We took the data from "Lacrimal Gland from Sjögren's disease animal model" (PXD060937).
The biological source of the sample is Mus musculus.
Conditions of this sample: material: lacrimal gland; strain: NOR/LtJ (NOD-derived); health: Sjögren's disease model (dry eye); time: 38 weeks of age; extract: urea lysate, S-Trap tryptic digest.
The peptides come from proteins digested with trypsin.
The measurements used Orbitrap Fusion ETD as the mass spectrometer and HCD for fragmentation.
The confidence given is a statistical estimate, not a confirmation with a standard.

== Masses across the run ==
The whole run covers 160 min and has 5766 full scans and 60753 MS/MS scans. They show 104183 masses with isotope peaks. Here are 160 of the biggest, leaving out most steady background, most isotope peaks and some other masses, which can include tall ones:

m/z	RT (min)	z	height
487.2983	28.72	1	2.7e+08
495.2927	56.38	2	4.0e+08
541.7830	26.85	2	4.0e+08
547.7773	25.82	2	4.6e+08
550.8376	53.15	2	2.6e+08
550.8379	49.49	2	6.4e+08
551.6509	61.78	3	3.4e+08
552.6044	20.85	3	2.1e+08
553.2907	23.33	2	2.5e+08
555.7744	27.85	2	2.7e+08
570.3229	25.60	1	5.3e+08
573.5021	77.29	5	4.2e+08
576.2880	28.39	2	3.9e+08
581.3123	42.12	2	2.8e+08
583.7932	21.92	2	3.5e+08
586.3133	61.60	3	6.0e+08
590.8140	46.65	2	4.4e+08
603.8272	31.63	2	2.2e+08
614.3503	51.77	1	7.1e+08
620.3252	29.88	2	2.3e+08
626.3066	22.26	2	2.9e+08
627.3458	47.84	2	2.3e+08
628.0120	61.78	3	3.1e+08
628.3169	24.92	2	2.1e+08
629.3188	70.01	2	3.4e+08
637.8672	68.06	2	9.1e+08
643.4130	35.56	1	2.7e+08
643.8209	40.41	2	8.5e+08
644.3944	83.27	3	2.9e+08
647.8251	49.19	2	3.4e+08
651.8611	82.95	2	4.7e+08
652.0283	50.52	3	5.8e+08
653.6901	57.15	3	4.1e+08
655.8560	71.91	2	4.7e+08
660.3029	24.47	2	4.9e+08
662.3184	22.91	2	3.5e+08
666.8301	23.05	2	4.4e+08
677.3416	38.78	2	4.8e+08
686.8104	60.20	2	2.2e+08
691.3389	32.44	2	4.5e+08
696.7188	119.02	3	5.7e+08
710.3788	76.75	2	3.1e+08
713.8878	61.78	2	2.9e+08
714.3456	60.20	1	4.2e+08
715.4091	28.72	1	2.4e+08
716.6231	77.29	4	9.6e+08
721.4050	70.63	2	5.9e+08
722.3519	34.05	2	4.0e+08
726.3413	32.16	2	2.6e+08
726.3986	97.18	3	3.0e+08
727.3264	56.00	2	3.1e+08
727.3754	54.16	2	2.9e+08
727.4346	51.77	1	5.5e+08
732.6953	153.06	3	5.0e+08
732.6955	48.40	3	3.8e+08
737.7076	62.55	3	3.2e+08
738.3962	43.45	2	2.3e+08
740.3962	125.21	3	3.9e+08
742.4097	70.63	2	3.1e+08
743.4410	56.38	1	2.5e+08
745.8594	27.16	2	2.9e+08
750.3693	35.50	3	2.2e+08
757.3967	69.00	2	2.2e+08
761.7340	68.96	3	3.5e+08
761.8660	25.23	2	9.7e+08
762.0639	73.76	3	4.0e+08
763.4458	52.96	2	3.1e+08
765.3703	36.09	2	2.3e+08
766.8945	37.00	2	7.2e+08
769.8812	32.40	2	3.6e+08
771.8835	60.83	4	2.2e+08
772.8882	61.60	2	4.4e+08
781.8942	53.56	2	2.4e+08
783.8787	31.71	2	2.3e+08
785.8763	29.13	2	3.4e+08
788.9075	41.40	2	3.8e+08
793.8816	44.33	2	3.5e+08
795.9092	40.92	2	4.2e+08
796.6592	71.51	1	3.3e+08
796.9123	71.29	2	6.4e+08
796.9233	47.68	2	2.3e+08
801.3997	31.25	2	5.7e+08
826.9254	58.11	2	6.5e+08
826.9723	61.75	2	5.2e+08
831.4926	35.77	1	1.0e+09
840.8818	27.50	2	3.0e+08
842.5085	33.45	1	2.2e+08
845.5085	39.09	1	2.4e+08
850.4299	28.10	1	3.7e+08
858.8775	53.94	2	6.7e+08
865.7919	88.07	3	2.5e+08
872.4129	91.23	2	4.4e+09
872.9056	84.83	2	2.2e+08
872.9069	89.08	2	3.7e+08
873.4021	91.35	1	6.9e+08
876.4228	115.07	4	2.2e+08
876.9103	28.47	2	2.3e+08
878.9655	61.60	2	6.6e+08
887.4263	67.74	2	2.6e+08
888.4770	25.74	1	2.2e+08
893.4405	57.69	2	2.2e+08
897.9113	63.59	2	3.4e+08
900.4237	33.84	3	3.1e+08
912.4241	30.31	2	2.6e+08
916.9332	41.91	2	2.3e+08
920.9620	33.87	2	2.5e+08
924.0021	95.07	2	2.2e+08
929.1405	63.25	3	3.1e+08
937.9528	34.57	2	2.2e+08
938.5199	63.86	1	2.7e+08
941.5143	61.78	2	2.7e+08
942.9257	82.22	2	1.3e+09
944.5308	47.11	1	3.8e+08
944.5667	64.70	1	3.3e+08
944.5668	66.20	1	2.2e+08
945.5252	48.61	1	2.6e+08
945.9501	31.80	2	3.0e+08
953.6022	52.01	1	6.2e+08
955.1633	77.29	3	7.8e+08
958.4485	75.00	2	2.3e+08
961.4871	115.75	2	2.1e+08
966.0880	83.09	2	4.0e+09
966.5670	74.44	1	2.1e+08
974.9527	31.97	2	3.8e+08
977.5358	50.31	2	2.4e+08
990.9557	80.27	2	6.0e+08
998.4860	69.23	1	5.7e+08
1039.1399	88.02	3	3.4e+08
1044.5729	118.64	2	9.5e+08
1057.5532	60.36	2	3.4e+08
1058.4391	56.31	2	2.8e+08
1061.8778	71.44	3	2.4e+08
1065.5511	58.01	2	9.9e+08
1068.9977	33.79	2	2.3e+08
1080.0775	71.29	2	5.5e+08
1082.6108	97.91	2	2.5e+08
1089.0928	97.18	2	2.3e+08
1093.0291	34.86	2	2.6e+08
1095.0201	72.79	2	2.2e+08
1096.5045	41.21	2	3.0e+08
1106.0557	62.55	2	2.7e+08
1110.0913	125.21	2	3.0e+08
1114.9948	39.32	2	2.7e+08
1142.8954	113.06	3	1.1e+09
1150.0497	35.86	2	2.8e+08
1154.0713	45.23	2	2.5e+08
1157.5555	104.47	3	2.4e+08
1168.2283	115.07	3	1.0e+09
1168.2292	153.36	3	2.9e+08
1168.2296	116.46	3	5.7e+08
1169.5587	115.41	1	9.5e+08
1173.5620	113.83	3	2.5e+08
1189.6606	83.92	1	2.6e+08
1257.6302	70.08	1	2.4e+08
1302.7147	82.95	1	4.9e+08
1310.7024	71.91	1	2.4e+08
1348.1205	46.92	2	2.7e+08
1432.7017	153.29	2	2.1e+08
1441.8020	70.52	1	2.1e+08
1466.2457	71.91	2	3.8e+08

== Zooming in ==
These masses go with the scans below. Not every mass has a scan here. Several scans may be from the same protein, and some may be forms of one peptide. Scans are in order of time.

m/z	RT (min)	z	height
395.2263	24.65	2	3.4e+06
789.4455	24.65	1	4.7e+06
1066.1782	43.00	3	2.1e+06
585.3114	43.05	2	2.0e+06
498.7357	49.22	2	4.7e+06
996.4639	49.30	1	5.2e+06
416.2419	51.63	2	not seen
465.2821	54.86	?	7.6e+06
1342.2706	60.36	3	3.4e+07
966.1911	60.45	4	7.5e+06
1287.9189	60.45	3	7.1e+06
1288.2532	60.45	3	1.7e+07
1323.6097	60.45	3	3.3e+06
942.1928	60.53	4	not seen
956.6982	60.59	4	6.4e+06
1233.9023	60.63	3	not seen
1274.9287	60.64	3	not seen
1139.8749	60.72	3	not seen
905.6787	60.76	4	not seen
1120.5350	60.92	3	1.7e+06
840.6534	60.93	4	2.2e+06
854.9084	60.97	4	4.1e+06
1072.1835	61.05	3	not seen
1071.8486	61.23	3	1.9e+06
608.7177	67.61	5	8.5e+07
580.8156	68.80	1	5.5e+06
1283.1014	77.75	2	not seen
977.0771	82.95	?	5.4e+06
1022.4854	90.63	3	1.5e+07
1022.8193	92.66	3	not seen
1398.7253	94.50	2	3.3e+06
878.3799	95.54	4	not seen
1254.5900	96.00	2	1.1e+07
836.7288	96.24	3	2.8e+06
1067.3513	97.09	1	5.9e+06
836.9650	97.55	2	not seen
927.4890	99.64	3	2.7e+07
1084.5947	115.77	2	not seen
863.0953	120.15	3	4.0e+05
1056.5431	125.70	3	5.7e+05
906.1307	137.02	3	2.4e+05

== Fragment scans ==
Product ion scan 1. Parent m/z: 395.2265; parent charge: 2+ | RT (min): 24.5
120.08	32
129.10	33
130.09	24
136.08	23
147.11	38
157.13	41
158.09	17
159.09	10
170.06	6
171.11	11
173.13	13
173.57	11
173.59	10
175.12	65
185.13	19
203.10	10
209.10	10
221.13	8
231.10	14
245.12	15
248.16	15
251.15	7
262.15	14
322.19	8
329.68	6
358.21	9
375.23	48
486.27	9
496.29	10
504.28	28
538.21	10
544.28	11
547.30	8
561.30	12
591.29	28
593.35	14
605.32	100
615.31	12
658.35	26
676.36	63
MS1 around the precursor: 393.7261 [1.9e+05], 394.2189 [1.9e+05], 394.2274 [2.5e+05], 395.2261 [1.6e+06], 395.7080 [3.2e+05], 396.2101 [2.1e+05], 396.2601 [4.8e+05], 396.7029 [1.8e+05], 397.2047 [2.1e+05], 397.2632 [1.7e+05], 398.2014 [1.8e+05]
Peak identities:
175.12,y_1
262.15,y_2
375.23,y_3
504.28,y_4
605.32,y_5
676.36,y_6
185.13,b_2
158.09,y_1-NH3
245.12,y_2-NH3
358.21,y_3-NH3
486.27,y_4-H2O
658.35,y_6-H2O
329.68,y_6-H2O++
157.13,a_2
203.10,int. TE-CO
231.10,int. TE
ID: LATELSR (99%)
From: Lactoperoxidase (Lpo, Q5SW46)

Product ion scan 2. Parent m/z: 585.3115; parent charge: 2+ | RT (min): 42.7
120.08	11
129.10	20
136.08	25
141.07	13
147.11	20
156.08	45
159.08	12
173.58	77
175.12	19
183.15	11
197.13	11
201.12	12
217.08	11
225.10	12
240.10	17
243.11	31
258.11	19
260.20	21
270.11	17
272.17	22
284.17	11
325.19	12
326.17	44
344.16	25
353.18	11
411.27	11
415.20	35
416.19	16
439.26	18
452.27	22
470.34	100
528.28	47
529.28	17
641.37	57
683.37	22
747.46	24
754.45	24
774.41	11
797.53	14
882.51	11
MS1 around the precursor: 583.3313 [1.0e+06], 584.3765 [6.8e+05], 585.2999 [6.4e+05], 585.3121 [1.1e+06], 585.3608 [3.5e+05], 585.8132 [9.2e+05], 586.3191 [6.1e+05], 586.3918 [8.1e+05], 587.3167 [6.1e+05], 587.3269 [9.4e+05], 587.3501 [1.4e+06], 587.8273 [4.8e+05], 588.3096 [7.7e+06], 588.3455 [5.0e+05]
Peak identities:
156.08,y_1
243.11,y_2
344.16,y_3
415.20,y_4
528.28,y_5
641.37,y_6
754.45,y_7
882.51,y_8
159.08,b_2
416.19,b_4
225.10,y_2-H2O
141.07,b_2-H2O
270.11,b_3-H2O
ID: ASEQILLATSH (99%)
From: Lactoperoxidase (Lpo, Q5SW46)

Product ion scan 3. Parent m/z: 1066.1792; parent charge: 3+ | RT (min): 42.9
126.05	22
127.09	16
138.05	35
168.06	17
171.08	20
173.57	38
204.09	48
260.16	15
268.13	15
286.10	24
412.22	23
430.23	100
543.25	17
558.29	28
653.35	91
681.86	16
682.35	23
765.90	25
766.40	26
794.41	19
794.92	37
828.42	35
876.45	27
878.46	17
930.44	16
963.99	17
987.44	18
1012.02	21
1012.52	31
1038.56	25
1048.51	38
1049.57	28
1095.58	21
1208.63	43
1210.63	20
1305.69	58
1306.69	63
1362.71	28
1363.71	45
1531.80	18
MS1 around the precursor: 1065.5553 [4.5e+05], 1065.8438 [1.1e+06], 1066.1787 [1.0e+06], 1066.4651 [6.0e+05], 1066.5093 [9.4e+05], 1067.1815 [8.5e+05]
Peak identities: nothing assigned
ID: none found

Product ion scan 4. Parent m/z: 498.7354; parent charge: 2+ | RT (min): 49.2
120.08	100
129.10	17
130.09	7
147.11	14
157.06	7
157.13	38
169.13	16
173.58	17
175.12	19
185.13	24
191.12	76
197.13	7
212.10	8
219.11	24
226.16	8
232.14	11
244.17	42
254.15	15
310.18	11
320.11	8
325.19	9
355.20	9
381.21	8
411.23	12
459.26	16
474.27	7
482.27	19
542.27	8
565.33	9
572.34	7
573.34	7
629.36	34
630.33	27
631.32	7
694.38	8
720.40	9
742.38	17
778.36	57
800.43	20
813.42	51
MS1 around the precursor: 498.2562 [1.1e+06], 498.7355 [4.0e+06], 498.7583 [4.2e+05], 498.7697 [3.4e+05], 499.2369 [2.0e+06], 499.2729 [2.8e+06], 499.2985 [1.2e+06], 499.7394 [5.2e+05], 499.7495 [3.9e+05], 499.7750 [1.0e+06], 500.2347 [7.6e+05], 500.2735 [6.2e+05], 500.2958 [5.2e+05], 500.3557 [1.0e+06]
Peak identities:
147.11,y_1
244.17,y_2
459.26,y_4
572.34,y_5
629.36,y_6
778.36,y_7
219.11,b_2
129.10,y_1-H2O
130.09,y_1-NH3
226.16,y_2-H2O
355.20,y_3-NH3
191.12,a_2
320.11,int. C[Methylthio]GL
120.08,F immonium
ID: AFC[Methylthio]GLSQPK (99%)
From: Lactoperoxidase (Lpo, Q5SW46)

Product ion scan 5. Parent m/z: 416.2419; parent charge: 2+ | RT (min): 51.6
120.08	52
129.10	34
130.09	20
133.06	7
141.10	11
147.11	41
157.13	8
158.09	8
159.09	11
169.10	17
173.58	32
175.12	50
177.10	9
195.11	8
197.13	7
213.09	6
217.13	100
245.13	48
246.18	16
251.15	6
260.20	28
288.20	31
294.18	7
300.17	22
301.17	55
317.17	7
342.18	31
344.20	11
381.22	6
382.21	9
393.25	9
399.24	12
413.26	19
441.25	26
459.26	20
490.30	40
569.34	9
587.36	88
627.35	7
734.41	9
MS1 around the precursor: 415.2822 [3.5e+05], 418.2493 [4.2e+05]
Peak identities:
147.11,y_1
246.18,y_2
393.25,y_3
490.30,y_4
587.36,y_5
294.18,y_5++
245.13,b_2
342.18,b_3
129.10,y_1-H2O
130.09,y_1-NH3
217.13,a_2
195.11,int. PP
344.20,int. PFV
441.25,int. PPFV
120.08,F immonium
ID: PFPPFVK (99%)
From: Lactoperoxidase (Lpo, Q5SW46)

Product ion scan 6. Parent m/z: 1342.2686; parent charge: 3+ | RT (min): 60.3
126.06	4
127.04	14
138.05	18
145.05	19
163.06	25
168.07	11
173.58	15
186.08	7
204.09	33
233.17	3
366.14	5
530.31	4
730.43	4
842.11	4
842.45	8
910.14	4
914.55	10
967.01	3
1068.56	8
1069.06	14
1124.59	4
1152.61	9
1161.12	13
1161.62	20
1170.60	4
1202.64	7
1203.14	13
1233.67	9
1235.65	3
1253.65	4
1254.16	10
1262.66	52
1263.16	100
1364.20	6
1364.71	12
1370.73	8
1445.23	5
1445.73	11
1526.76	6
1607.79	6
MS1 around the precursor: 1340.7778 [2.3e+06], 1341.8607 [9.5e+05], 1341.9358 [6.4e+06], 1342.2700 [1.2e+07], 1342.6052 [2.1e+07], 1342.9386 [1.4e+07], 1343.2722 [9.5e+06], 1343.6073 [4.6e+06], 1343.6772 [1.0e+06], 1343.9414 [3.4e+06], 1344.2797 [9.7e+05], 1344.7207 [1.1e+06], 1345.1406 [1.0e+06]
Peak identities:
530.31,y_4
730.43,y_6
914.55,y_8
1233.67,y_11
1370.73,y_12
967.01,y_17++
233.17,a_2
138.05,oxonium HexNAc fragment
168.07,oxonium HexNAc-2H2O
186.08,oxonium HexNAc-H2O
204.09,oxonium HexNAc
366.14,oxonium HexHexNAc
842.11,Y1+++
1161.12,Y0++
1262.66,Y1++
1364.20,Y2++
1445.23,Y3++
842.45,Y1+++ M+1
1161.62,Y0++ M+1
1263.16,Y1++ M+1
1364.71,Y2++ M+1
1445.73,Y3++ M+1
ID: LFQPN[Glycan:HexNAc2Hex8]HTIHGFDLASINIQR isolated at M+1 (90%)
From: Lactoperoxidase (Lpo, Q5SW46)

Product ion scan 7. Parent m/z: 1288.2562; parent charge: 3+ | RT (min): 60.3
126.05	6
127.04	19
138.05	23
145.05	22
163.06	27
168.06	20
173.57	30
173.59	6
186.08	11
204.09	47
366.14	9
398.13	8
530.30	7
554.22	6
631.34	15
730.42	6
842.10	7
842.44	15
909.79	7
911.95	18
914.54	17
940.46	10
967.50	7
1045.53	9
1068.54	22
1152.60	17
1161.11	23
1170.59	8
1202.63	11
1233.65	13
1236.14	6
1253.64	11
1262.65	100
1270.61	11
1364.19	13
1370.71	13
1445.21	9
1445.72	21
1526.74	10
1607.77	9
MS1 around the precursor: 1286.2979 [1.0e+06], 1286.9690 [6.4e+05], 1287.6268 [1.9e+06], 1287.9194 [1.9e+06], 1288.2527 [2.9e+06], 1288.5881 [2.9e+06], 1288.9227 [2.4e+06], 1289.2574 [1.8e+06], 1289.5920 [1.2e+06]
Peak identities:
530.30,y_4
730.42,y_6
914.54,y_8
1233.65,y_11
1370.71,y_12
138.05,oxonium HexNAc fragment
168.06,oxonium HexNAc-2H2O
186.08,oxonium HexNAc-H2O
204.09,oxonium HexNAc
366.14,oxonium HexHexNAc
842.10,Y1+++
909.79,Y2+++
1161.11,Y0++
1262.65,Y1++
1364.19,Y2++
1445.21,Y3++
842.44,Y1+++ M+1
1445.72,Y3++ M+1
ID: LFQPN[Glycan:HexNAc2Hex7]HTIHGFDLASINIQR isolated at M+1 (90%)
From: Lactoperoxidase (Lpo, Q5SW46)

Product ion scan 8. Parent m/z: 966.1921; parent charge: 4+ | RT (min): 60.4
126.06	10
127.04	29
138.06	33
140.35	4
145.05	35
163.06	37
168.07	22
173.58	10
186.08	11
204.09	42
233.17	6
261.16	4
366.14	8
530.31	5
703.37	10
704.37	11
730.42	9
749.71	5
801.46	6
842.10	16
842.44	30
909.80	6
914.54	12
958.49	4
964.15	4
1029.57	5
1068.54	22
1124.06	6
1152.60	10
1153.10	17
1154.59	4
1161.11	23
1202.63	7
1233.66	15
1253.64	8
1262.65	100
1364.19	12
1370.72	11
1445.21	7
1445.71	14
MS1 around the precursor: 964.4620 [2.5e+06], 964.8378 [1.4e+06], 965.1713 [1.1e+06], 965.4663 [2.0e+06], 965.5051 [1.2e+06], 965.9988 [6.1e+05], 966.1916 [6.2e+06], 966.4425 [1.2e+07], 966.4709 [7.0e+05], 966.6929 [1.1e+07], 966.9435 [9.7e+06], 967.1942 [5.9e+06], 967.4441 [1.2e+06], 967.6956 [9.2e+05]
Peak identities:
530.31,y_4
730.42,y_6
801.46,y_7
914.54,y_8
1029.57,y_9
1233.66,y_11
1370.72,y_12
261.16,b_2
958.49,y_17-NH3++
233.17,a_2
138.06,oxonium HexNAc fragment
168.07,oxonium HexNAc-2H2O
186.08,oxonium HexNAc-H2O
204.09,oxonium HexNAc
366.14,oxonium HexHexNAc
842.10,Y1+++
909.80,Y2+++
1161.11,Y0++
1262.65,Y1++
1364.19,Y2++
1445.21,Y3++
842.44,Y1+++ M+1
1445.71,Y3++ M+1
ID: LFQPN[Glycan:HexNAc2Hex7]HTIHGFDLASINIQR (90%)
From: Lactoperoxidase (Lpo, Q5SW46)

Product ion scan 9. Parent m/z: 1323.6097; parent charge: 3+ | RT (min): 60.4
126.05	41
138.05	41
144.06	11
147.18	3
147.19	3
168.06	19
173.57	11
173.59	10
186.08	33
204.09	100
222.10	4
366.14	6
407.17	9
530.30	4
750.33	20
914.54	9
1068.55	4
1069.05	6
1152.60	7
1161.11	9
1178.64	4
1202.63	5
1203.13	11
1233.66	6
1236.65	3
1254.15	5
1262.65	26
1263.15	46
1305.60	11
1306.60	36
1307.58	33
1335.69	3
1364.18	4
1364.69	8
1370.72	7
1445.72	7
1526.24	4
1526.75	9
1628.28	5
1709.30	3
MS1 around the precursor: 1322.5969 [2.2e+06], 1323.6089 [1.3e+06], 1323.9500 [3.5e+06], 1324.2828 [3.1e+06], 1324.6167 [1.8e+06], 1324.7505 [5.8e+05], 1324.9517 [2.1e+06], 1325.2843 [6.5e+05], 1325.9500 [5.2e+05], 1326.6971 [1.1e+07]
Peak identities:
530.30,y_4
914.54,y_8
1233.66,y_11
1370.72,y_12
138.05,oxonium HexNAc fragment
144.06,oxonium HexNAc fragment
168.06,oxonium HexNAc-2H2O
186.08,oxonium HexNAc-H2O
204.09,oxonium HexNAc
366.14,oxonium HexHexNAc
1161.11,Y0++
1262.65,Y1++
1335.69,Y1+Fuc++
1364.18,Y2++
1526.24,Y4++
1263.15,Y1++ M+1
1526.75,Y4++ M+1
ID: LFQPN[Glycan:HexNAc5Hex3Fuc1]HTIHGFDLASINIQR (90%)
From: Lactoperoxidase (Lpo, Q5SW46)

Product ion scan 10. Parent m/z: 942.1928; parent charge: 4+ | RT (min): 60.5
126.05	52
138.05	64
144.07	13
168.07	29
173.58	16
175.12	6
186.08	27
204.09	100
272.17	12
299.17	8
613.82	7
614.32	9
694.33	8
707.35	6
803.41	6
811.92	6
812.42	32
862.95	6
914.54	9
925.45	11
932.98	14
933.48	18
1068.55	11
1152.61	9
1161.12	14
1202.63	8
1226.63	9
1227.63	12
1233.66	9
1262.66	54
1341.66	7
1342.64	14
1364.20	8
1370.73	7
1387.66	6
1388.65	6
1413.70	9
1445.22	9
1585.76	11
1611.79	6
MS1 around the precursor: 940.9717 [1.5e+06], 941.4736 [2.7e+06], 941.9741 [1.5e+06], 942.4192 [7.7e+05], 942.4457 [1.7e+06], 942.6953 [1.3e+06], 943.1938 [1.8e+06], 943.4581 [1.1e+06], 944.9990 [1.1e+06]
Peak identities:
175.12,y_1
914.54,y_8
1233.66,y_11
1370.73,y_12
933.48,b_8-H2O
138.05,oxonium HexNAc fragment
144.07,oxonium HexNAc fragment
168.07,oxonium HexNAc-2H2O
186.08,oxonium HexNAc-H2O
204.09,oxonium HexNAc
1161.12,Y0++
1262.66,Y1++
1364.20,Y2++
1445.22,Y3++
ID: LFQPN[Glycan:HexNAc4Hex3Fuc1]HTIHGFDLASINIQR (90%)
From: Lactoperoxidase (Lpo, Q5SW46)

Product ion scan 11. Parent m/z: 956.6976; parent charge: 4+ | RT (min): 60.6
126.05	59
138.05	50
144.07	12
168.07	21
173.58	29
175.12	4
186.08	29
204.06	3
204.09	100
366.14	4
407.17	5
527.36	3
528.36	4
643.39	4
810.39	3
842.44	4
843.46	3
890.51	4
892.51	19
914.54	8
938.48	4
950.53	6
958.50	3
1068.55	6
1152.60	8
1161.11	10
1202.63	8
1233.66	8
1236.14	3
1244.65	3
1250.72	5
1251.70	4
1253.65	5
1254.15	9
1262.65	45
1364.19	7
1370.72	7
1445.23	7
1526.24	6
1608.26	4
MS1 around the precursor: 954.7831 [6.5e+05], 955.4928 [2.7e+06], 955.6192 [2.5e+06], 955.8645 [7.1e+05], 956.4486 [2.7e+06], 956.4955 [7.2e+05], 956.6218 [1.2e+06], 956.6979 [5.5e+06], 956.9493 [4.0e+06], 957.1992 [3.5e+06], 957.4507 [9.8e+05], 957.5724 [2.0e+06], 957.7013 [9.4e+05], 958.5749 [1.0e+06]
Peak identities:
175.12,y_1
643.39,y_5
914.54,y_8
1233.66,y_11
1370.72,y_12
958.50,y_17-NH3++
138.05,oxonium HexNAc fragment
144.07,oxonium HexNAc fragment
168.07,oxonium HexNAc-2H2O
186.08,oxonium HexNAc-H2O
204.09,oxonium HexNAc
366.14,oxonium HexHexNAc
1161.11,Y0++
1262.65,Y1++
1364.19,Y2++
1445.23,Y3++
1526.24,Y4++
ID: LFQPN[Glycan:HexNAc5Hex3]HTIHGFDLASINIQR isolated at M+1 (90%)
From: Lactoperoxidase (Lpo, Q5SW46)

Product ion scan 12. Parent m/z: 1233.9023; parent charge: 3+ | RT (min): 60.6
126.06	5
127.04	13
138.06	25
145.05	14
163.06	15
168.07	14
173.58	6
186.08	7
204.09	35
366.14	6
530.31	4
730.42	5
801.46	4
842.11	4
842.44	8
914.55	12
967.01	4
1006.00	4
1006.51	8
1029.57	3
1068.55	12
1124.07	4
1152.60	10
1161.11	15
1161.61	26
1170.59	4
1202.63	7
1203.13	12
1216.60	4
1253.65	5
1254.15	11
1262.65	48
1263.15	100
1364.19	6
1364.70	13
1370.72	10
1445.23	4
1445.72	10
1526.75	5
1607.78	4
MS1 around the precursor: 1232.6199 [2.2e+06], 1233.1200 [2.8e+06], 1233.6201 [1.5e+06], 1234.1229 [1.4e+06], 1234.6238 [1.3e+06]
Peak identities:
530.31,y_4
730.42,y_6
801.46,y_7
914.55,y_8
1029.57,y_9
1370.72,y_12
967.01,y_17++
138.06,oxonium HexNAc fragment
168.07,oxonium HexNAc-2H2O
186.08,oxonium HexNAc-H2O
204.09,oxonium HexNAc
366.14,oxonium HexHexNAc
842.11,Y1+++
1161.11,Y0++
1262.65,Y1++
1364.19,Y2++
1445.23,Y3++
842.44,Y1+++ M+1
1161.61,Y0++ M+1
1263.15,Y1++ M+1
1364.70,Y2++ M+1
1445.72,Y3++ M+1
ID: LFQPN[Glycan:HexNAc2Hex6]HTIHGFDLASINIQR (90%)
From: Lactoperoxidase (Lpo, Q5SW46)

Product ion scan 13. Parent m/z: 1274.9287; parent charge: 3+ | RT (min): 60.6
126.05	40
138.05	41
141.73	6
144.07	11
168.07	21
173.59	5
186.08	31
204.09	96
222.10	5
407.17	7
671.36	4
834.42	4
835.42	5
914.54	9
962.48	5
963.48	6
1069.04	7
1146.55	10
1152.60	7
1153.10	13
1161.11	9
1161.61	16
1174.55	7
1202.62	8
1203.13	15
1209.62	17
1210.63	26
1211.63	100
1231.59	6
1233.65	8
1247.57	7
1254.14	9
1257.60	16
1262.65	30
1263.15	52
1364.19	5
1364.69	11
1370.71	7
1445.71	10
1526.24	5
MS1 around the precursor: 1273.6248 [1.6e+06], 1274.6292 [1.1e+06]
Peak identities: nothing assigned
ID: not identified

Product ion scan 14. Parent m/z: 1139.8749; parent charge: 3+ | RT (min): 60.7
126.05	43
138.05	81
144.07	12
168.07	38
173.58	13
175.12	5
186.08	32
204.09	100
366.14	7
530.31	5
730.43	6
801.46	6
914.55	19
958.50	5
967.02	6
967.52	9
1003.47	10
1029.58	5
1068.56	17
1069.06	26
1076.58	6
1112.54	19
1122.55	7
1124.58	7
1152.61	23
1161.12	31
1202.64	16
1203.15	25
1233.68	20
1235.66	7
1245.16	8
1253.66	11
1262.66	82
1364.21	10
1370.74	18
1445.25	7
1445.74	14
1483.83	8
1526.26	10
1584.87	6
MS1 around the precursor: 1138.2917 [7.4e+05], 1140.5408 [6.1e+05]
Peak identities:
175.12,y_1
530.31,y_4
730.43,y_6
801.46,y_7
914.55,y_8
1029.58,y_9
1233.68,y_11
1370.74,y_12
1584.87,y_14
967.02,y_17++
958.50,y_17-NH3++
138.05,oxonium HexNAc fragment
144.07,oxonium HexNAc fragment
168.07,oxonium HexNAc-2H2O
186.08,oxonium HexNAc-H2O
204.09,oxonium HexNAc
366.14,oxonium HexHexNAc
1161.12,Y0++
1262.66,Y1++
1364.21,Y2++
1526.26,Y4++
967.52,y_17++ M+1
ID: LFQPN[Glycan:HexNAc3Hex3]HTIHGFDLASINIQR isolated at M+1 (90%)
From: Lactoperoxidase (Lpo, Q5SW46)

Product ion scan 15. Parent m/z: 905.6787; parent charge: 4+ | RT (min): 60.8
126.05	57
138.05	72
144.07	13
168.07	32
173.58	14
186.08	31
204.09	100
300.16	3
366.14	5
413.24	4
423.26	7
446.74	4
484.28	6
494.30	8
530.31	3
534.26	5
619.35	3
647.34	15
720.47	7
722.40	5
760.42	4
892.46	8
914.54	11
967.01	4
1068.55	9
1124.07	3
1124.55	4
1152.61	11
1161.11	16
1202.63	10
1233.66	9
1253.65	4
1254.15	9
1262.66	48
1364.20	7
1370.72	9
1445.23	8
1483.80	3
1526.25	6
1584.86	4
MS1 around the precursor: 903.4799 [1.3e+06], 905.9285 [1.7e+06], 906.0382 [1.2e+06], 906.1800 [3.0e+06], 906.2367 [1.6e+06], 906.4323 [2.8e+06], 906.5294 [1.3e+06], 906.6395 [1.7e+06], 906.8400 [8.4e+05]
Peak identities:
530.31,y_4
914.54,y_8
1233.66,y_11
1370.72,y_12
1483.80,y_13
1584.86,y_14
967.01,y_17++
138.05,oxonium HexNAc fragment
144.07,oxonium HexNAc fragment
168.07,oxonium HexNAc-2H2O
186.08,oxonium HexNAc-H2O
204.09,oxonium HexNAc
366.14,oxonium HexHexNAc
1161.11,Y0++
1262.66,Y1++
1364.20,Y2++
1445.23,Y3++
1526.25,Y4++
300.16,int. DLA
ID: LFQPN[Glycan:HexNAc4Hex3]HTIHGFDLASINIQR (90%)
From: Lactoperoxidase (Lpo, Q5SW46)

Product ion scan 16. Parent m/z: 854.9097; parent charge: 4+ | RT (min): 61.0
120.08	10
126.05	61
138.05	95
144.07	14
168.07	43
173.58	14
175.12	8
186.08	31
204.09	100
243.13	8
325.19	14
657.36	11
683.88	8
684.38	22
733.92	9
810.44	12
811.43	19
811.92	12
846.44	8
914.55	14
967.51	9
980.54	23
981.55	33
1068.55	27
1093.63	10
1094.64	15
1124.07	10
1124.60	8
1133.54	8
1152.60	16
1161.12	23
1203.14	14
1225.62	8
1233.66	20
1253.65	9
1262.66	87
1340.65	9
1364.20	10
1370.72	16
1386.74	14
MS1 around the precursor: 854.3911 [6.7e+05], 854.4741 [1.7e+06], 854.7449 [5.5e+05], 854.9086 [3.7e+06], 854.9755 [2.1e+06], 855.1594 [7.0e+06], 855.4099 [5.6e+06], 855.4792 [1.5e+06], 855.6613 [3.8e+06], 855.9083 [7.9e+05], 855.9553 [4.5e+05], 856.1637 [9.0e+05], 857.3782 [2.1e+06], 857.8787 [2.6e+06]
Peak identities:
175.12,y_1
914.55,y_8
1233.66,y_11
1370.72,y_12
138.05,oxonium HexNAc fragment
144.07,oxonium HexNAc fragment
168.07,oxonium HexNAc-2H2O
186.08,oxonium HexNAc-H2O
204.09,oxonium HexNAc
1161.12,Y0++
1262.66,Y1++
1364.20,Y2++
120.08,F immonium
ID: LFQPN[Glycan:HexNAc3Hex3]HTIHGFDLASINIQR (90%)
From: Lactoperoxidase (Lpo, Q5SW46)

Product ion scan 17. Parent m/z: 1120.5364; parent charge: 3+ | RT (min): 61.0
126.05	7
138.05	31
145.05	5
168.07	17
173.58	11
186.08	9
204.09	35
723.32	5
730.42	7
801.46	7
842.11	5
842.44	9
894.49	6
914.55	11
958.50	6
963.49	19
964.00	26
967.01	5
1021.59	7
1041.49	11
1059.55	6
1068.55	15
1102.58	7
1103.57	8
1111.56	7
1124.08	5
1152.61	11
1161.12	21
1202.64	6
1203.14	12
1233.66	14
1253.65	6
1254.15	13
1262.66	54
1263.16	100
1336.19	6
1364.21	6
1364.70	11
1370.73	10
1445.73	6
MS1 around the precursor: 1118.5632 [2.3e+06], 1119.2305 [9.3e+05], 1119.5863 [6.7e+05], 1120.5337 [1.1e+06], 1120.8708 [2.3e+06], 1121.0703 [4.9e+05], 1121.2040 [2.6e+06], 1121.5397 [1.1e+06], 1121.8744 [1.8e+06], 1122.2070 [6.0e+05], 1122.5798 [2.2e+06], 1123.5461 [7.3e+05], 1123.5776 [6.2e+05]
Peak identities:
730.42,y_6
801.46,y_7
914.55,y_8
1233.66,y_11
1370.73,y_12
967.01,y_17++
958.50,y_17-NH3++
138.05,oxonium HexNAc fragment
168.07,oxonium HexNAc-2H2O
186.08,oxonium HexNAc-H2O
204.09,oxonium HexNAc
842.11,Y1+++
1161.12,Y0++
1262.66,Y1++
1364.21,Y2++
842.44,Y1+++ M+1
1263.16,Y1++ M+1
1364.70,Y2++ M+1
ID: LFQPNHTIHGFDLASINIQR with an N-glycan of about 1038 Da, composition not settled (90%)
From: Lactoperoxidase (Lpo, Q5SW46)

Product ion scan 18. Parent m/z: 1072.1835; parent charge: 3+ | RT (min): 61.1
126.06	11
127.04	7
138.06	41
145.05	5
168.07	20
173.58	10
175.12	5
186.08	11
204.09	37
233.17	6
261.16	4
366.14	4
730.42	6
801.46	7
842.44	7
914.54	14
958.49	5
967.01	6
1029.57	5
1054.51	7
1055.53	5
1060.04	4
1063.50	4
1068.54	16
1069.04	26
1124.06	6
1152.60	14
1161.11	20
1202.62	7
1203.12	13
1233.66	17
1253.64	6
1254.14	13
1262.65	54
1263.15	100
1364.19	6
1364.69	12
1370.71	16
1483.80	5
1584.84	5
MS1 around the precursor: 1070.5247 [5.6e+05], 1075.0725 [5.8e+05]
Peak identities:
175.12,y_1
730.42,y_6
801.46,y_7
914.54,y_8
1029.57,y_9
1233.66,y_11
1370.71,y_12
1483.80,y_13
1584.84,y_14
967.01,y_17++
261.16,b_2
958.49,y_17-NH3++
233.17,a_2
138.06,oxonium HexNAc fragment
168.07,oxonium HexNAc-2H2O
186.08,oxonium HexNAc-H2O
204.09,oxonium HexNAc
366.14,oxonium HexHexNAc
1161.11,Y0++
1262.65,Y1++
1364.19,Y2++
1263.15,Y1++ M+1
1364.69,Y2++ M+1
ID: LFQPN[Glycan:HexNAc2Hex3]HTIHGFDLASINIQR isolated at M+1 (90%)
From: Lactoperoxidase (Lpo, Q5SW46)

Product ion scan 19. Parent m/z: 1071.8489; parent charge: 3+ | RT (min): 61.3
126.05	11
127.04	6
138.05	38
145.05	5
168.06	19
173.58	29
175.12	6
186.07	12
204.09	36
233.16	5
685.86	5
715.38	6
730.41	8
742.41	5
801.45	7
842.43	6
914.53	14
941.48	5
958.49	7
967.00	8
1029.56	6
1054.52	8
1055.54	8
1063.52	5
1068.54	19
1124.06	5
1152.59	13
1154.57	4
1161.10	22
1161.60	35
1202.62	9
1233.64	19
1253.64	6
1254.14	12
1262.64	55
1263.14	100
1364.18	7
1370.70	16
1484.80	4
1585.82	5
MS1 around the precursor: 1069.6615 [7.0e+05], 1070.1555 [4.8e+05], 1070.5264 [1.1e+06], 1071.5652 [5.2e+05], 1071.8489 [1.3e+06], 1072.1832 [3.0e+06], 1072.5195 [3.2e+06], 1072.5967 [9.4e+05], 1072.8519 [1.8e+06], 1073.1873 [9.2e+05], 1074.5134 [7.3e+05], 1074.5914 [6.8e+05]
Peak identities:
175.12,y_1
730.41,y_6
801.45,y_7
914.53,y_8
1029.56,y_9
1233.64,y_11
1370.70,y_12
685.86,y_12++
742.41,y_13++
967.00,y_17++
958.49,y_17-NH3++
233.16,a_2
138.05,oxonium HexNAc fragment
168.06,oxonium HexNAc-2H2O
186.07,oxonium HexNAc-H2O
204.09,oxonium HexNAc
1161.10,Y0++
1262.64,Y1++
1364.18,Y2++
1161.60,Y0++ M+1
1263.14,Y1++ M+1
ID: LFQPN[Glycan:HexNAc2Hex3]HTIHGFDLASINIQR (90%)
From: Lactoperoxidase (Lpo, Q5SW46)

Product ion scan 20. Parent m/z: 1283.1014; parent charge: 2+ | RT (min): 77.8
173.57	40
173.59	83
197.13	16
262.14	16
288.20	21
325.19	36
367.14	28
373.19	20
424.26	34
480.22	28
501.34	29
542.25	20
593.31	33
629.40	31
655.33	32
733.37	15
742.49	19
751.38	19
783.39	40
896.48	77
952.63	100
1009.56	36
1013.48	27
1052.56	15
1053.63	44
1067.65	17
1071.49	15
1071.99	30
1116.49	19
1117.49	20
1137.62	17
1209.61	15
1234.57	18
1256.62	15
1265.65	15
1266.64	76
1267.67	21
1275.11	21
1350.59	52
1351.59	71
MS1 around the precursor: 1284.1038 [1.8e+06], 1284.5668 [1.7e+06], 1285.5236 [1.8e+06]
Peak identities:
262.14,y_2
1116.49,y_10
1350.59,y_12
1071.49,y_19++
197.13,b_2
424.26,b_4
1052.56,b_10
1071.99,y_19++ M+1
1117.49,y_10 M+1
1351.59,y_12 M+1
ID: VPLNPFQANAYPHGFVDC[Methylthio]SSIDK (90%)
From: Lactoperoxidase (Lpo, Q5SW46)

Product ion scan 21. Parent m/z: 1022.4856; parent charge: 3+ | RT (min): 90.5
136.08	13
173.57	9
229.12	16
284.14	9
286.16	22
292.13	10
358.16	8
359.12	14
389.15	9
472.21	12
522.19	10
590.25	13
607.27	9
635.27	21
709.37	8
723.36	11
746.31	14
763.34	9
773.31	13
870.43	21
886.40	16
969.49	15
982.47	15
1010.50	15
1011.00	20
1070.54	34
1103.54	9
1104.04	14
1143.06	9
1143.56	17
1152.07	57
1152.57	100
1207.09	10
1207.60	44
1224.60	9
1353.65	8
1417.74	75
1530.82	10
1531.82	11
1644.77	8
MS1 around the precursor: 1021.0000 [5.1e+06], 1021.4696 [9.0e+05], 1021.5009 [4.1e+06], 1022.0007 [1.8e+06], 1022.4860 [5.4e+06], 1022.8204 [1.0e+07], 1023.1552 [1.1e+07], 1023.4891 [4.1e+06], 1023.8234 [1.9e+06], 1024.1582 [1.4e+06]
Peak identities:
723.36,y_5
870.43,y_6
969.49,y_7
1070.54,y_8
1207.60,y_9
1417.74,y_11
709.37,y_11++
1530.82,y_12
1010.50,y_17++
1103.54,y_18++
1152.07,y_19++
229.12,b_2
358.16,b_3
472.21,b_4
635.27,b_5
1143.06,y_19-H2O++
1143.56,y_19-NH3++
1207.09,y_20-H2O++
746.31,b_6-NH3
607.27,a_5
284.14,int. PW
292.13,int. YQ
359.12,int. DEN
522.19,int. DENY
136.08,Y immonium
1011.00,y_17++ M+1
1104.04,y_18++ M+1
1152.57,y_19++ M+1
1531.82,y_12 M+1
ID: LDENYQPWGSESELPLHTVFFNTWR (99%)
From: Lactoperoxidase (Lpo, Q5SW46)

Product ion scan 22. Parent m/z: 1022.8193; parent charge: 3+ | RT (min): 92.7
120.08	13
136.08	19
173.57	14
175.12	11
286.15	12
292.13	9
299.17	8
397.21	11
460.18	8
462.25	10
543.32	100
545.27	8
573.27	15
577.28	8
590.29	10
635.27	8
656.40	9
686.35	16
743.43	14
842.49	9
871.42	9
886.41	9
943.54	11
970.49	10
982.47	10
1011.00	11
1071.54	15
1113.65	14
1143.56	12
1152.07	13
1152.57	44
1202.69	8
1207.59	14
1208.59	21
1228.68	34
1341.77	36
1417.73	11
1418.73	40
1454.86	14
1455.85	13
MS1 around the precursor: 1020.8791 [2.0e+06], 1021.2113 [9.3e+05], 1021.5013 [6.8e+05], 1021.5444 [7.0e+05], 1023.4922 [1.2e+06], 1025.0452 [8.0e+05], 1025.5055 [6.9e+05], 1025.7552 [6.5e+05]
Against scan 21, the neutral mass is about 1.00 Da heavier. Shared peaks include scan 21's b_5. Moved by the same mass: that scan's y_6 to 871.42, y_7 to 970.49, y_8 to 1071.54, y_9 to 1208.59, y_11 to 1418.73.
Peak identities:
175.12,y_1
462.25,y_3
577.28,y_4
871.42,y_6
970.49,y_7
1071.54,y_8
1208.59,y_9
1418.73,y_11
982.47,y_16++
1011.00,y_17++
1152.57,y_19++
635.27,b_5
1143.56,y_19-H2O++
1207.59,y_20-H2O++
460.18,int. WGSE
120.08,F immonium
136.08,Y immonium
ID: LDENYQPWGSESELPLHTVFFN[Deamidated]TWR (90%)
From: Lactoperoxidase (Lpo, Q5SW46)

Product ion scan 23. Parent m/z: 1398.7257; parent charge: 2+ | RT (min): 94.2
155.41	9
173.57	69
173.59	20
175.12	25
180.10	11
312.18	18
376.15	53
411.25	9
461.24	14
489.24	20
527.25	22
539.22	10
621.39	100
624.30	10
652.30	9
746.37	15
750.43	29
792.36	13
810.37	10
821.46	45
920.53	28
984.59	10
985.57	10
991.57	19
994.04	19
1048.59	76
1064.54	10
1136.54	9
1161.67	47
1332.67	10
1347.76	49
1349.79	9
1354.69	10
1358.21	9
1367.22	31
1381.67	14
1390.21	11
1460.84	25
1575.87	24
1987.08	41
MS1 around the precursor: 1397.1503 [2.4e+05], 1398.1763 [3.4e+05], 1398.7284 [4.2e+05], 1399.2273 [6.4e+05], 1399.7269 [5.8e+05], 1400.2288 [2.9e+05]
Peak identities:
175.12,y_1
312.18,y_2
411.25,y_3
621.39,y_5
750.43,y_6
821.46,y_7
920.53,y_8
991.57,y_9
1048.59,y_10
1161.67,y_11
1347.76,y_12
1460.84,y_13
1575.87,y_14
1987.08,y_18
994.04,y_18++
376.15,b_3
489.24,b_4
652.30,b_5
810.37,b_7
746.37,b_7-CH4SO
792.36,b_7-H2O
461.24,a_4
624.30,a_5
1390.21,prec-NH3++
527.25,int. PSNID
539.22,int. M[Oxidation]DLY
ID: LM[Oxidation]DLYGTPSNIDIWLGAVAEPLVHR (99%)
From: Lactoperoxidase (Lpo, Q5SW46)

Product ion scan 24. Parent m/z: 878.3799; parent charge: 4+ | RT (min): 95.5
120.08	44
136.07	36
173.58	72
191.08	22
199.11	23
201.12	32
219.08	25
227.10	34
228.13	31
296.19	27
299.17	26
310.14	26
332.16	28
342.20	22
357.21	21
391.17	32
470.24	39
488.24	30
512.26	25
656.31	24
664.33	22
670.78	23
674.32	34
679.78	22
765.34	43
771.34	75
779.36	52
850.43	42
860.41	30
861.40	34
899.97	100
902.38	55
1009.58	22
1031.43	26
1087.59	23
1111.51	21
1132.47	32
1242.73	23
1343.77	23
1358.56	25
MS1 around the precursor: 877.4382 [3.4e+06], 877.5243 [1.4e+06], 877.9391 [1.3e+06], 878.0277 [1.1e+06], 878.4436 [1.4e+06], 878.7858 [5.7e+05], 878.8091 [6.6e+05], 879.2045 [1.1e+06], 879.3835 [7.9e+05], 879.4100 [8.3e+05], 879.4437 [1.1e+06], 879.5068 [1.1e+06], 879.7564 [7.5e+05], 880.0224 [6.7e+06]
Peak identities:
512.26,y_4
771.34,y_7
902.38,y_8
1031.43,y_9
1132.47,y_10
1358.56,y_12
679.78,y_12++
219.08,b_2
332.16,b_3
670.78,y_12-H2O++
191.08,a_2
299.17,int. GQI
120.08,F immonium
136.07,Y immonium
ID: SMLFMQWGQIVDHDMDFAPETEMGSDTYTK (90%)
From: Lactoperoxidase (Lpo, Q5SW46)

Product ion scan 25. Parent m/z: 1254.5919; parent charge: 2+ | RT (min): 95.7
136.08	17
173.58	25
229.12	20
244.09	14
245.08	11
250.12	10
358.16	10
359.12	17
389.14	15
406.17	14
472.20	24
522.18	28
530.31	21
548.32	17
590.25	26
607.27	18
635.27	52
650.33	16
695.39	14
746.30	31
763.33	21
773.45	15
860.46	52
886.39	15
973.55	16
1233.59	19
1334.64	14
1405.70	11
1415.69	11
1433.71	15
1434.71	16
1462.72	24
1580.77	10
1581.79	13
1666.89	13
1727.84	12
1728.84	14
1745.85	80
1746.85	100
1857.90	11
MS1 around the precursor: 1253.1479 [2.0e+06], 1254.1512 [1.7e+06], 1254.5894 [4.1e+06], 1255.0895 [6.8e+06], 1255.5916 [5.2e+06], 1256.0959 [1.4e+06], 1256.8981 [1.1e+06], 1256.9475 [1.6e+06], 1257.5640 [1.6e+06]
Against scan 21, the neutral mass is about 557.27 Da lighter. Shared peaks include scan 21's b_2, b_3, b_4 and b_5. Moved by the same mass: scan 21's y_9 to 650.33 (y_5 here), y_11 to 860.46 (y_7 here), y_12 to 973.55 (y_8 here).
Peak identities:
650.33,y_5
860.46,y_7
973.55,y_8
1405.70,y_12
1462.72,y_13
1745.85,y_15
229.12,b_2
358.16,b_3
472.20,b_4
635.27,b_5
763.33,b_6
1727.84,y_15-H2O
746.30,b_6-NH3
607.27,a_5
244.09,int. EN
245.08,int. DE
359.12,int. DEN
406.17,int. NYQ
522.18,int. DENY
548.32,int. PLHTV
695.39,int. PLHTVF
136.08,Y immonium
1728.84,y_15-H2O M+1
1746.85,y_15 M+1
ID: LDENYQPWGSESELPLHTVFF (99%)
From: Lactoperoxidase (Lpo, Q5SW46)

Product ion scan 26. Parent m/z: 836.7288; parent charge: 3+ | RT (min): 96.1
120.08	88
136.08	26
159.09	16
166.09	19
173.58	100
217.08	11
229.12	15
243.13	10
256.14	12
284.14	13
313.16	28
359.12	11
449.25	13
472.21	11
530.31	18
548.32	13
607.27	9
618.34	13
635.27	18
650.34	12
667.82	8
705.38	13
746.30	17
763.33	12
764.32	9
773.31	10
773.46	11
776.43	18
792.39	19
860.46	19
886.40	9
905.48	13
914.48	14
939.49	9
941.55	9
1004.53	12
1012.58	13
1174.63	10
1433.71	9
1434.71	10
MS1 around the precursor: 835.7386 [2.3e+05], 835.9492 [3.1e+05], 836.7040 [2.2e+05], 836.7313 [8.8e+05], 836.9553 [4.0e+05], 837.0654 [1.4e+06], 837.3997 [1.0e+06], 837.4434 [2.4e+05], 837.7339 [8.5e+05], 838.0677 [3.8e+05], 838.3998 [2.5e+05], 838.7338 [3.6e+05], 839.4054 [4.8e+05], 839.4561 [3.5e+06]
Same neutral mass as scan 25, at another charge and at about the same time. The peaks in common include that scan's b_2, b_4, b_5, b_6, y_5 and y_7.
Peak identities:
166.09,y_1
313.16,y_2
650.34,y_5
860.46,y_7
229.12,b_2
472.21,b_4
635.27,b_5
763.33,b_6
746.30,b_6-NH3
607.27,a_5
359.12,int. DEN
449.25,int. PLHT
548.32,int. PLHTV
120.08,F immonium
136.08,Y immonium
159.09,W immonium
ID: LDENYQPWGSESELPLHTVFF (90%)
From: Lactoperoxidase (Lpo, Q5SW46)

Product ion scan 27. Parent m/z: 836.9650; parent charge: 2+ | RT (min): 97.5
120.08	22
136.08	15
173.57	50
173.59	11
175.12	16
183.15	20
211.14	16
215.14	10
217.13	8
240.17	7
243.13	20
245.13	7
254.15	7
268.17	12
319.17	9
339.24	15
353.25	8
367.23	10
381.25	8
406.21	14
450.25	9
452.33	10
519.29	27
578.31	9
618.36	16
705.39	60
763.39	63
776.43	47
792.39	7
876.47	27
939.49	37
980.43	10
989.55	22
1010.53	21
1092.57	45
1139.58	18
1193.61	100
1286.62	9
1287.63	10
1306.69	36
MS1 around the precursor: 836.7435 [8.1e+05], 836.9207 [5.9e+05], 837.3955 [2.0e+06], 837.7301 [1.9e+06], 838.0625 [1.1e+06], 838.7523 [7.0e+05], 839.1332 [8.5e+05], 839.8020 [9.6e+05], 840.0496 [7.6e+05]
Peak identities:
175.12,y_1
450.25,y_3
578.31,y_4
763.39,y_6
876.47,y_7
989.55,y_8
1092.57,y_9
1193.61,y_10
1306.69,y_11
254.15,b_3
367.23,b_4
339.24,a_4
183.15,int. PL-CO
211.14,int. PL
215.14,int. LT
268.17,int. GPL
381.25,int. GPLL
120.08,F immonium
ID: VGPLLTCLLGQQFQR (99%)
From: Lactoperoxidase (Lpo, Q5SW46)

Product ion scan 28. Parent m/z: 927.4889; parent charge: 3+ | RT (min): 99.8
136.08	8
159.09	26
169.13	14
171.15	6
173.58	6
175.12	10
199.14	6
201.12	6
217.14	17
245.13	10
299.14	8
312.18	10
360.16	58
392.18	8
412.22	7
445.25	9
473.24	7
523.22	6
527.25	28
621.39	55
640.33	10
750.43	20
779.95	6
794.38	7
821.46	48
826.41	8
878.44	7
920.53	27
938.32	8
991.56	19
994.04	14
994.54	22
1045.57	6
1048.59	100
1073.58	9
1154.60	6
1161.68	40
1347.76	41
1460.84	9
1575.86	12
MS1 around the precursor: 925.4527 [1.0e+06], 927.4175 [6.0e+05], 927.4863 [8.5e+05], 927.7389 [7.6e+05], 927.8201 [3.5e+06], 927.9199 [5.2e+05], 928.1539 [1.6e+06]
Compared with scan 23, this peptide measures about 15.99 Da lighter. Shared peaks include that scan's y_8, y_9, y_10, y_11, y_12, y_13, y_14 and y_18++. Moved by the same mass: that scan's b_3 to 360.16, b_4 to 473.24, b_7 to 794.38.
Peak identities:
175.12,y_1
312.18,y_2
621.39,y_5
750.43,y_6
821.46,y_7
920.53,y_8
991.56,y_9
1048.59,y_10
1161.68,y_11
1347.76,y_12
1460.84,y_13
1575.86,y_14
994.04,y_18++
1154.60,y_21++
245.13,b_2
360.16,b_3
473.24,b_4
794.38,b_7
217.14,a_2
445.25,a_4
299.14,int. PSN
392.18,int. DLY
412.22,int. PSNI
523.22,int. MDLY
527.25,int. PSNID
640.33,int. PSNIDI
136.08,Y immonium
159.09,W immonium
994.54,y_18++ M+1
ID: LMDLYGTPSNIDIWLGAVAEPLVHR (99%)
From: Lactoperoxidase (Lpo, Q5SW46)

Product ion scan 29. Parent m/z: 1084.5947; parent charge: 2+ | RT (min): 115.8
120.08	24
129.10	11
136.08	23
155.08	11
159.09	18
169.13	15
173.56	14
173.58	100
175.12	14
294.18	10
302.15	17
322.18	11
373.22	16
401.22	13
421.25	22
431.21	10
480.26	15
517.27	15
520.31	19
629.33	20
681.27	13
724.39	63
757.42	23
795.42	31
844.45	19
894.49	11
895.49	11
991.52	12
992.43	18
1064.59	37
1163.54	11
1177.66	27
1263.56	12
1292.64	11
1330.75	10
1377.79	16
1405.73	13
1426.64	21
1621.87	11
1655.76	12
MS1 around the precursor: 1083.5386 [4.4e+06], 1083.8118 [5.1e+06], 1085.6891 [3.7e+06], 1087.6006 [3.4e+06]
Peak identities:
294.18,y_2
480.26,y_3
724.39,y_5
795.42,y_6
894.49,y_7
1064.59,y_9
1177.66,y_10
1377.79,y_12
991.52,b_9
129.10,y_1-H2O
431.21,int. PFW
120.08,F immonium
136.08,Y immonium
159.09,W immonium
895.49,y_7 M+1
ID: YTIGLNESLLGIVAPFWFK (90%)
From: Enoyl-CoA delta isomerase 1, mitochondrial (Eci1, P42125)

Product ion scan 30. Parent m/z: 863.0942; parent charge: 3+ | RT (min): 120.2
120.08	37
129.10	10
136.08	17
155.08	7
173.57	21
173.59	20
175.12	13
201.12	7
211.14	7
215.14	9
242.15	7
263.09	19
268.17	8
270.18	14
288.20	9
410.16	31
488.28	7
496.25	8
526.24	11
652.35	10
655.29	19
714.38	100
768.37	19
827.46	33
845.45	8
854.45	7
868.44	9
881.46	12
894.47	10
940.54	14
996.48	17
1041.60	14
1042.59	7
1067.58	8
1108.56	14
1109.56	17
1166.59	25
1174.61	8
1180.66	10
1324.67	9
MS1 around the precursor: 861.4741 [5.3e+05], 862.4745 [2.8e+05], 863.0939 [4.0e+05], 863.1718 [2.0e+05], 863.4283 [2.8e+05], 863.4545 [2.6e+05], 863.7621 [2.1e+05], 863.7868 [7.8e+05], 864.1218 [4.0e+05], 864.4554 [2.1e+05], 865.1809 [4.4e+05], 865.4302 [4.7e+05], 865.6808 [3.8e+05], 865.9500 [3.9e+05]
Peak identities:
175.12,y_1
526.24,y_4
655.29,y_5
768.37,y_6
881.46,y_7
996.48,y_8
1109.56,y_9
1166.59,y_10
1324.67,y_12
270.18,b_3
129.10,a_2
242.15,int. AGL
268.17,int. PGI
120.08,F immonium
136.08,Y immonium
ID: GVILTSEC[Methylthio]PGIFSAGLDLLEMYGR (90%)
From: Enoyl-CoA delta isomerase 1, mitochondrial (Eci1, P42125)

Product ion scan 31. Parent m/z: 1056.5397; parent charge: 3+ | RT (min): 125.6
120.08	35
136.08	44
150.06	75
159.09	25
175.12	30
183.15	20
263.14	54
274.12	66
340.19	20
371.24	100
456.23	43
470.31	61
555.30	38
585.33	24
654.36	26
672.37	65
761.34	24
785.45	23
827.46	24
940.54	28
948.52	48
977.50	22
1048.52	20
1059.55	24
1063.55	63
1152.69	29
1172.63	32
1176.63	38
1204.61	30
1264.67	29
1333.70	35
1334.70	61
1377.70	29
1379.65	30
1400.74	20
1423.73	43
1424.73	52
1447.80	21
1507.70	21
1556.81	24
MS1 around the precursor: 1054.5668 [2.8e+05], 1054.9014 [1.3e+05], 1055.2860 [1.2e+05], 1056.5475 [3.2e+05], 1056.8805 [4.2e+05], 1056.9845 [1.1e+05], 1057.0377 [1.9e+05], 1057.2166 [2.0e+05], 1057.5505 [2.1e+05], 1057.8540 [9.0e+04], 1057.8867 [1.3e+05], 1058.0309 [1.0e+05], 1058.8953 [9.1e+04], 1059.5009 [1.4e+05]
Peak identities:
175.12,y_1
371.24,y_3
470.31,y_4
585.33,y_5
785.45,y_7
948.52,y_8
1063.55,y_9
1176.63,y_10
1377.70,y_12
274.12,b_2
672.37,b_6
456.23,b_4-H2O
555.30,b_5-H2O
654.36,b_6-H2O
136.08,Y immonium
159.09,W immonium
ID: SWLSVVPLESLSSYLENSIDYLSDVPVR (90%)
From: E3 ubiquitin-protein ligase RNF213 (Rnf213, E9Q555)

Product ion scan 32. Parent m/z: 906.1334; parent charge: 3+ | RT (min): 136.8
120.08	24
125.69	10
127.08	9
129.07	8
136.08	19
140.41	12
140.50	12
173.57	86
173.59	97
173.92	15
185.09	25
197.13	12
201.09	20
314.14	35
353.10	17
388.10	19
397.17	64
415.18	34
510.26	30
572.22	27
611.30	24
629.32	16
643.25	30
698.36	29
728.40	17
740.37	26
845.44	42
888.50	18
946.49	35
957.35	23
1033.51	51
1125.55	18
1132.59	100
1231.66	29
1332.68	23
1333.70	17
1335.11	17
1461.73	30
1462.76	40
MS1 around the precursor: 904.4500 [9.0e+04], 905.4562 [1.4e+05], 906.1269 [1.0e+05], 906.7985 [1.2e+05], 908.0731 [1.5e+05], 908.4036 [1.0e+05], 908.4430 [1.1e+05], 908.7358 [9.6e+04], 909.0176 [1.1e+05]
Peak identities:
698.36,y_6
845.44,y_7
946.49,y_8
1033.51,y_9
1132.59,y_10
1231.66,y_11
1332.68,y_12
1461.73,y_13
185.09,b_2
314.14,b_3
415.18,b_4
629.32,b_6
397.17,b_4-H2O
510.26,b_5-H2O
611.30,b_6-H2O
129.07,int. AG
201.09,int. AE
120.08,F immonium
ID: [Acetyl]-AAETLTELEAAIETVVSTFFTFAGR (99%)
From: Protein S100-A13 (S100a13, P97352)

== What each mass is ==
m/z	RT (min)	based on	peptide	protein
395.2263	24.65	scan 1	LATELSR	Lpo
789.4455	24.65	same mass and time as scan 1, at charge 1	LATELSR	Lpo
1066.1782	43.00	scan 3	unlabelled	-
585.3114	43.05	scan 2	ASEQILLATSH	Lpo
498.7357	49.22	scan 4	AFC[Methylthio]GLSQPK	Lpo
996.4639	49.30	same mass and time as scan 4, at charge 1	AFC[Methylthio]GLSQPK	Lpo
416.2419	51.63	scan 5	PFPPFVK	Lpo
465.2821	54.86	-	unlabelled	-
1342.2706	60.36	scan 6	LFQPN[Glycan:HexNAc2Hex8]HTIHGFDLASINIQR isolated at M+1	Lpo
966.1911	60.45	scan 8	LFQPN[Glycan:HexNAc2Hex7]HTIHGFDLASINIQR	Lpo
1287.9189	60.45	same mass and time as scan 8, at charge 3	LFQPN[Glycan:HexNAc2Hex7]HTIHGFDLASINIQR	Lpo
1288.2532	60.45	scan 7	LFQPN[Glycan:HexNAc2Hex7]HTIHGFDLASINIQR isolated at M+1	Lpo
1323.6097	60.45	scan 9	LFQPN[Glycan:HexNAc5Hex3Fuc1]HTIHGFDLASINIQR	Lpo
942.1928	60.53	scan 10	LFQPN[Glycan:HexNAc4Hex3Fuc1]HTIHGFDLASINIQR	Lpo
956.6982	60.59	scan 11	LFQPN[Glycan:HexNAc5Hex3]HTIHGFDLASINIQR isolated at M+1	Lpo
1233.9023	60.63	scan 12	LFQPN[Glycan:HexNAc2Hex6]HTIHGFDLASINIQR	Lpo
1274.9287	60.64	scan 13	unlabelled	-
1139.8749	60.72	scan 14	LFQPN[Glycan:HexNAc3Hex3]HTIHGFDLASINIQR isolated at M+1	Lpo
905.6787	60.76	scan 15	LFQPN[Glycan:HexNAc4Hex3]HTIHGFDLASINIQR	Lpo
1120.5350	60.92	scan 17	LFQPNHTIHGFDLASINIQR with an N-glycan of about 1038 Da, composition not settled	Lpo
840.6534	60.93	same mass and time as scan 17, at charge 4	LFQPNHTIHGFDLASINIQR with an N-glycan of about 1038 Da, composition not settled	Lpo
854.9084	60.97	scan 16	LFQPN[Glycan:HexNAc3Hex3]HTIHGFDLASINIQR	Lpo
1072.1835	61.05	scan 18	LFQPN[Glycan:HexNAc2Hex3]HTIHGFDLASINIQR isolated at M+1	Lpo
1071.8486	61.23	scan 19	LFQPN[Glycan:HexNAc2Hex3]HTIHGFDLASINIQR	Lpo
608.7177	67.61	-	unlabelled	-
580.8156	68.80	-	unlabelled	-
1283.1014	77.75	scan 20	VPLNPFQANAYPHGFVDC[Methylthio]SSIDK	Lpo
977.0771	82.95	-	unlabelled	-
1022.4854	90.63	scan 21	LDENYQPWGSESELPLHTVFFNTWR	Lpo
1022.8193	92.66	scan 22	LDENYQPWGSESELPLHTVFFN[Deamidated]TWR	Lpo
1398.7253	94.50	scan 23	LM[Oxidation]DLYGTPSNIDIWLGAVAEPLVHR	Lpo
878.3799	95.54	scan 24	SMLFMQWGQIVDHDMDFAPETEMGSDTYTK	Lpo
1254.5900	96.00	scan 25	LDENYQPWGSESELPLHTVFF	Lpo
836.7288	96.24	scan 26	LDENYQPWGSESELPLHTVFF	Lpo
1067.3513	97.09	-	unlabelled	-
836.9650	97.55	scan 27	VGPLLTCLLGQQFQR	Lpo
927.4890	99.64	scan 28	LMDLYGTPSNIDIWLGAVAEPLVHR	Lpo
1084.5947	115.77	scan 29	YTIGLNESLLGIVAPFWFK	Eci1
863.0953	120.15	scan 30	GVILTSEC[Methylthio]PGIFSAGLDLLEMYGR	Eci1
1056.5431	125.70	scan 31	SWLSVVPLESLSSYLENSIDYLSDVPVR	Rnf213
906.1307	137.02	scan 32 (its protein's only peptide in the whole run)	[Acetyl]-AAETLTELEAAIETVVSTFFTFAGR	S100a13 (rests on one peptide)

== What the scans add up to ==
- Scans 1, 2, 4, 5, 6, 7, 8, 9, 10, 11, 12, 14, 15, 16, 17, 18, 19, 20, 21, 22, 23, 24, 25, 26, 27 and 28: 11 peptides of Lactoperoxidase (Lpo, Q5SW46). These scans cover residues 212-241, 340-346, 371-381, 391-397, 476-500, 536-555, 569-577, 595-619, 622-636 and 677-699 of its 710 residues.
- Scans 29 and 30: 2 peptides of Enoyl-CoA delta isomerase 1, mitochondrial (Eci1, P42125). These scans cover residues 80-103 and 159-177 of its 289 residues.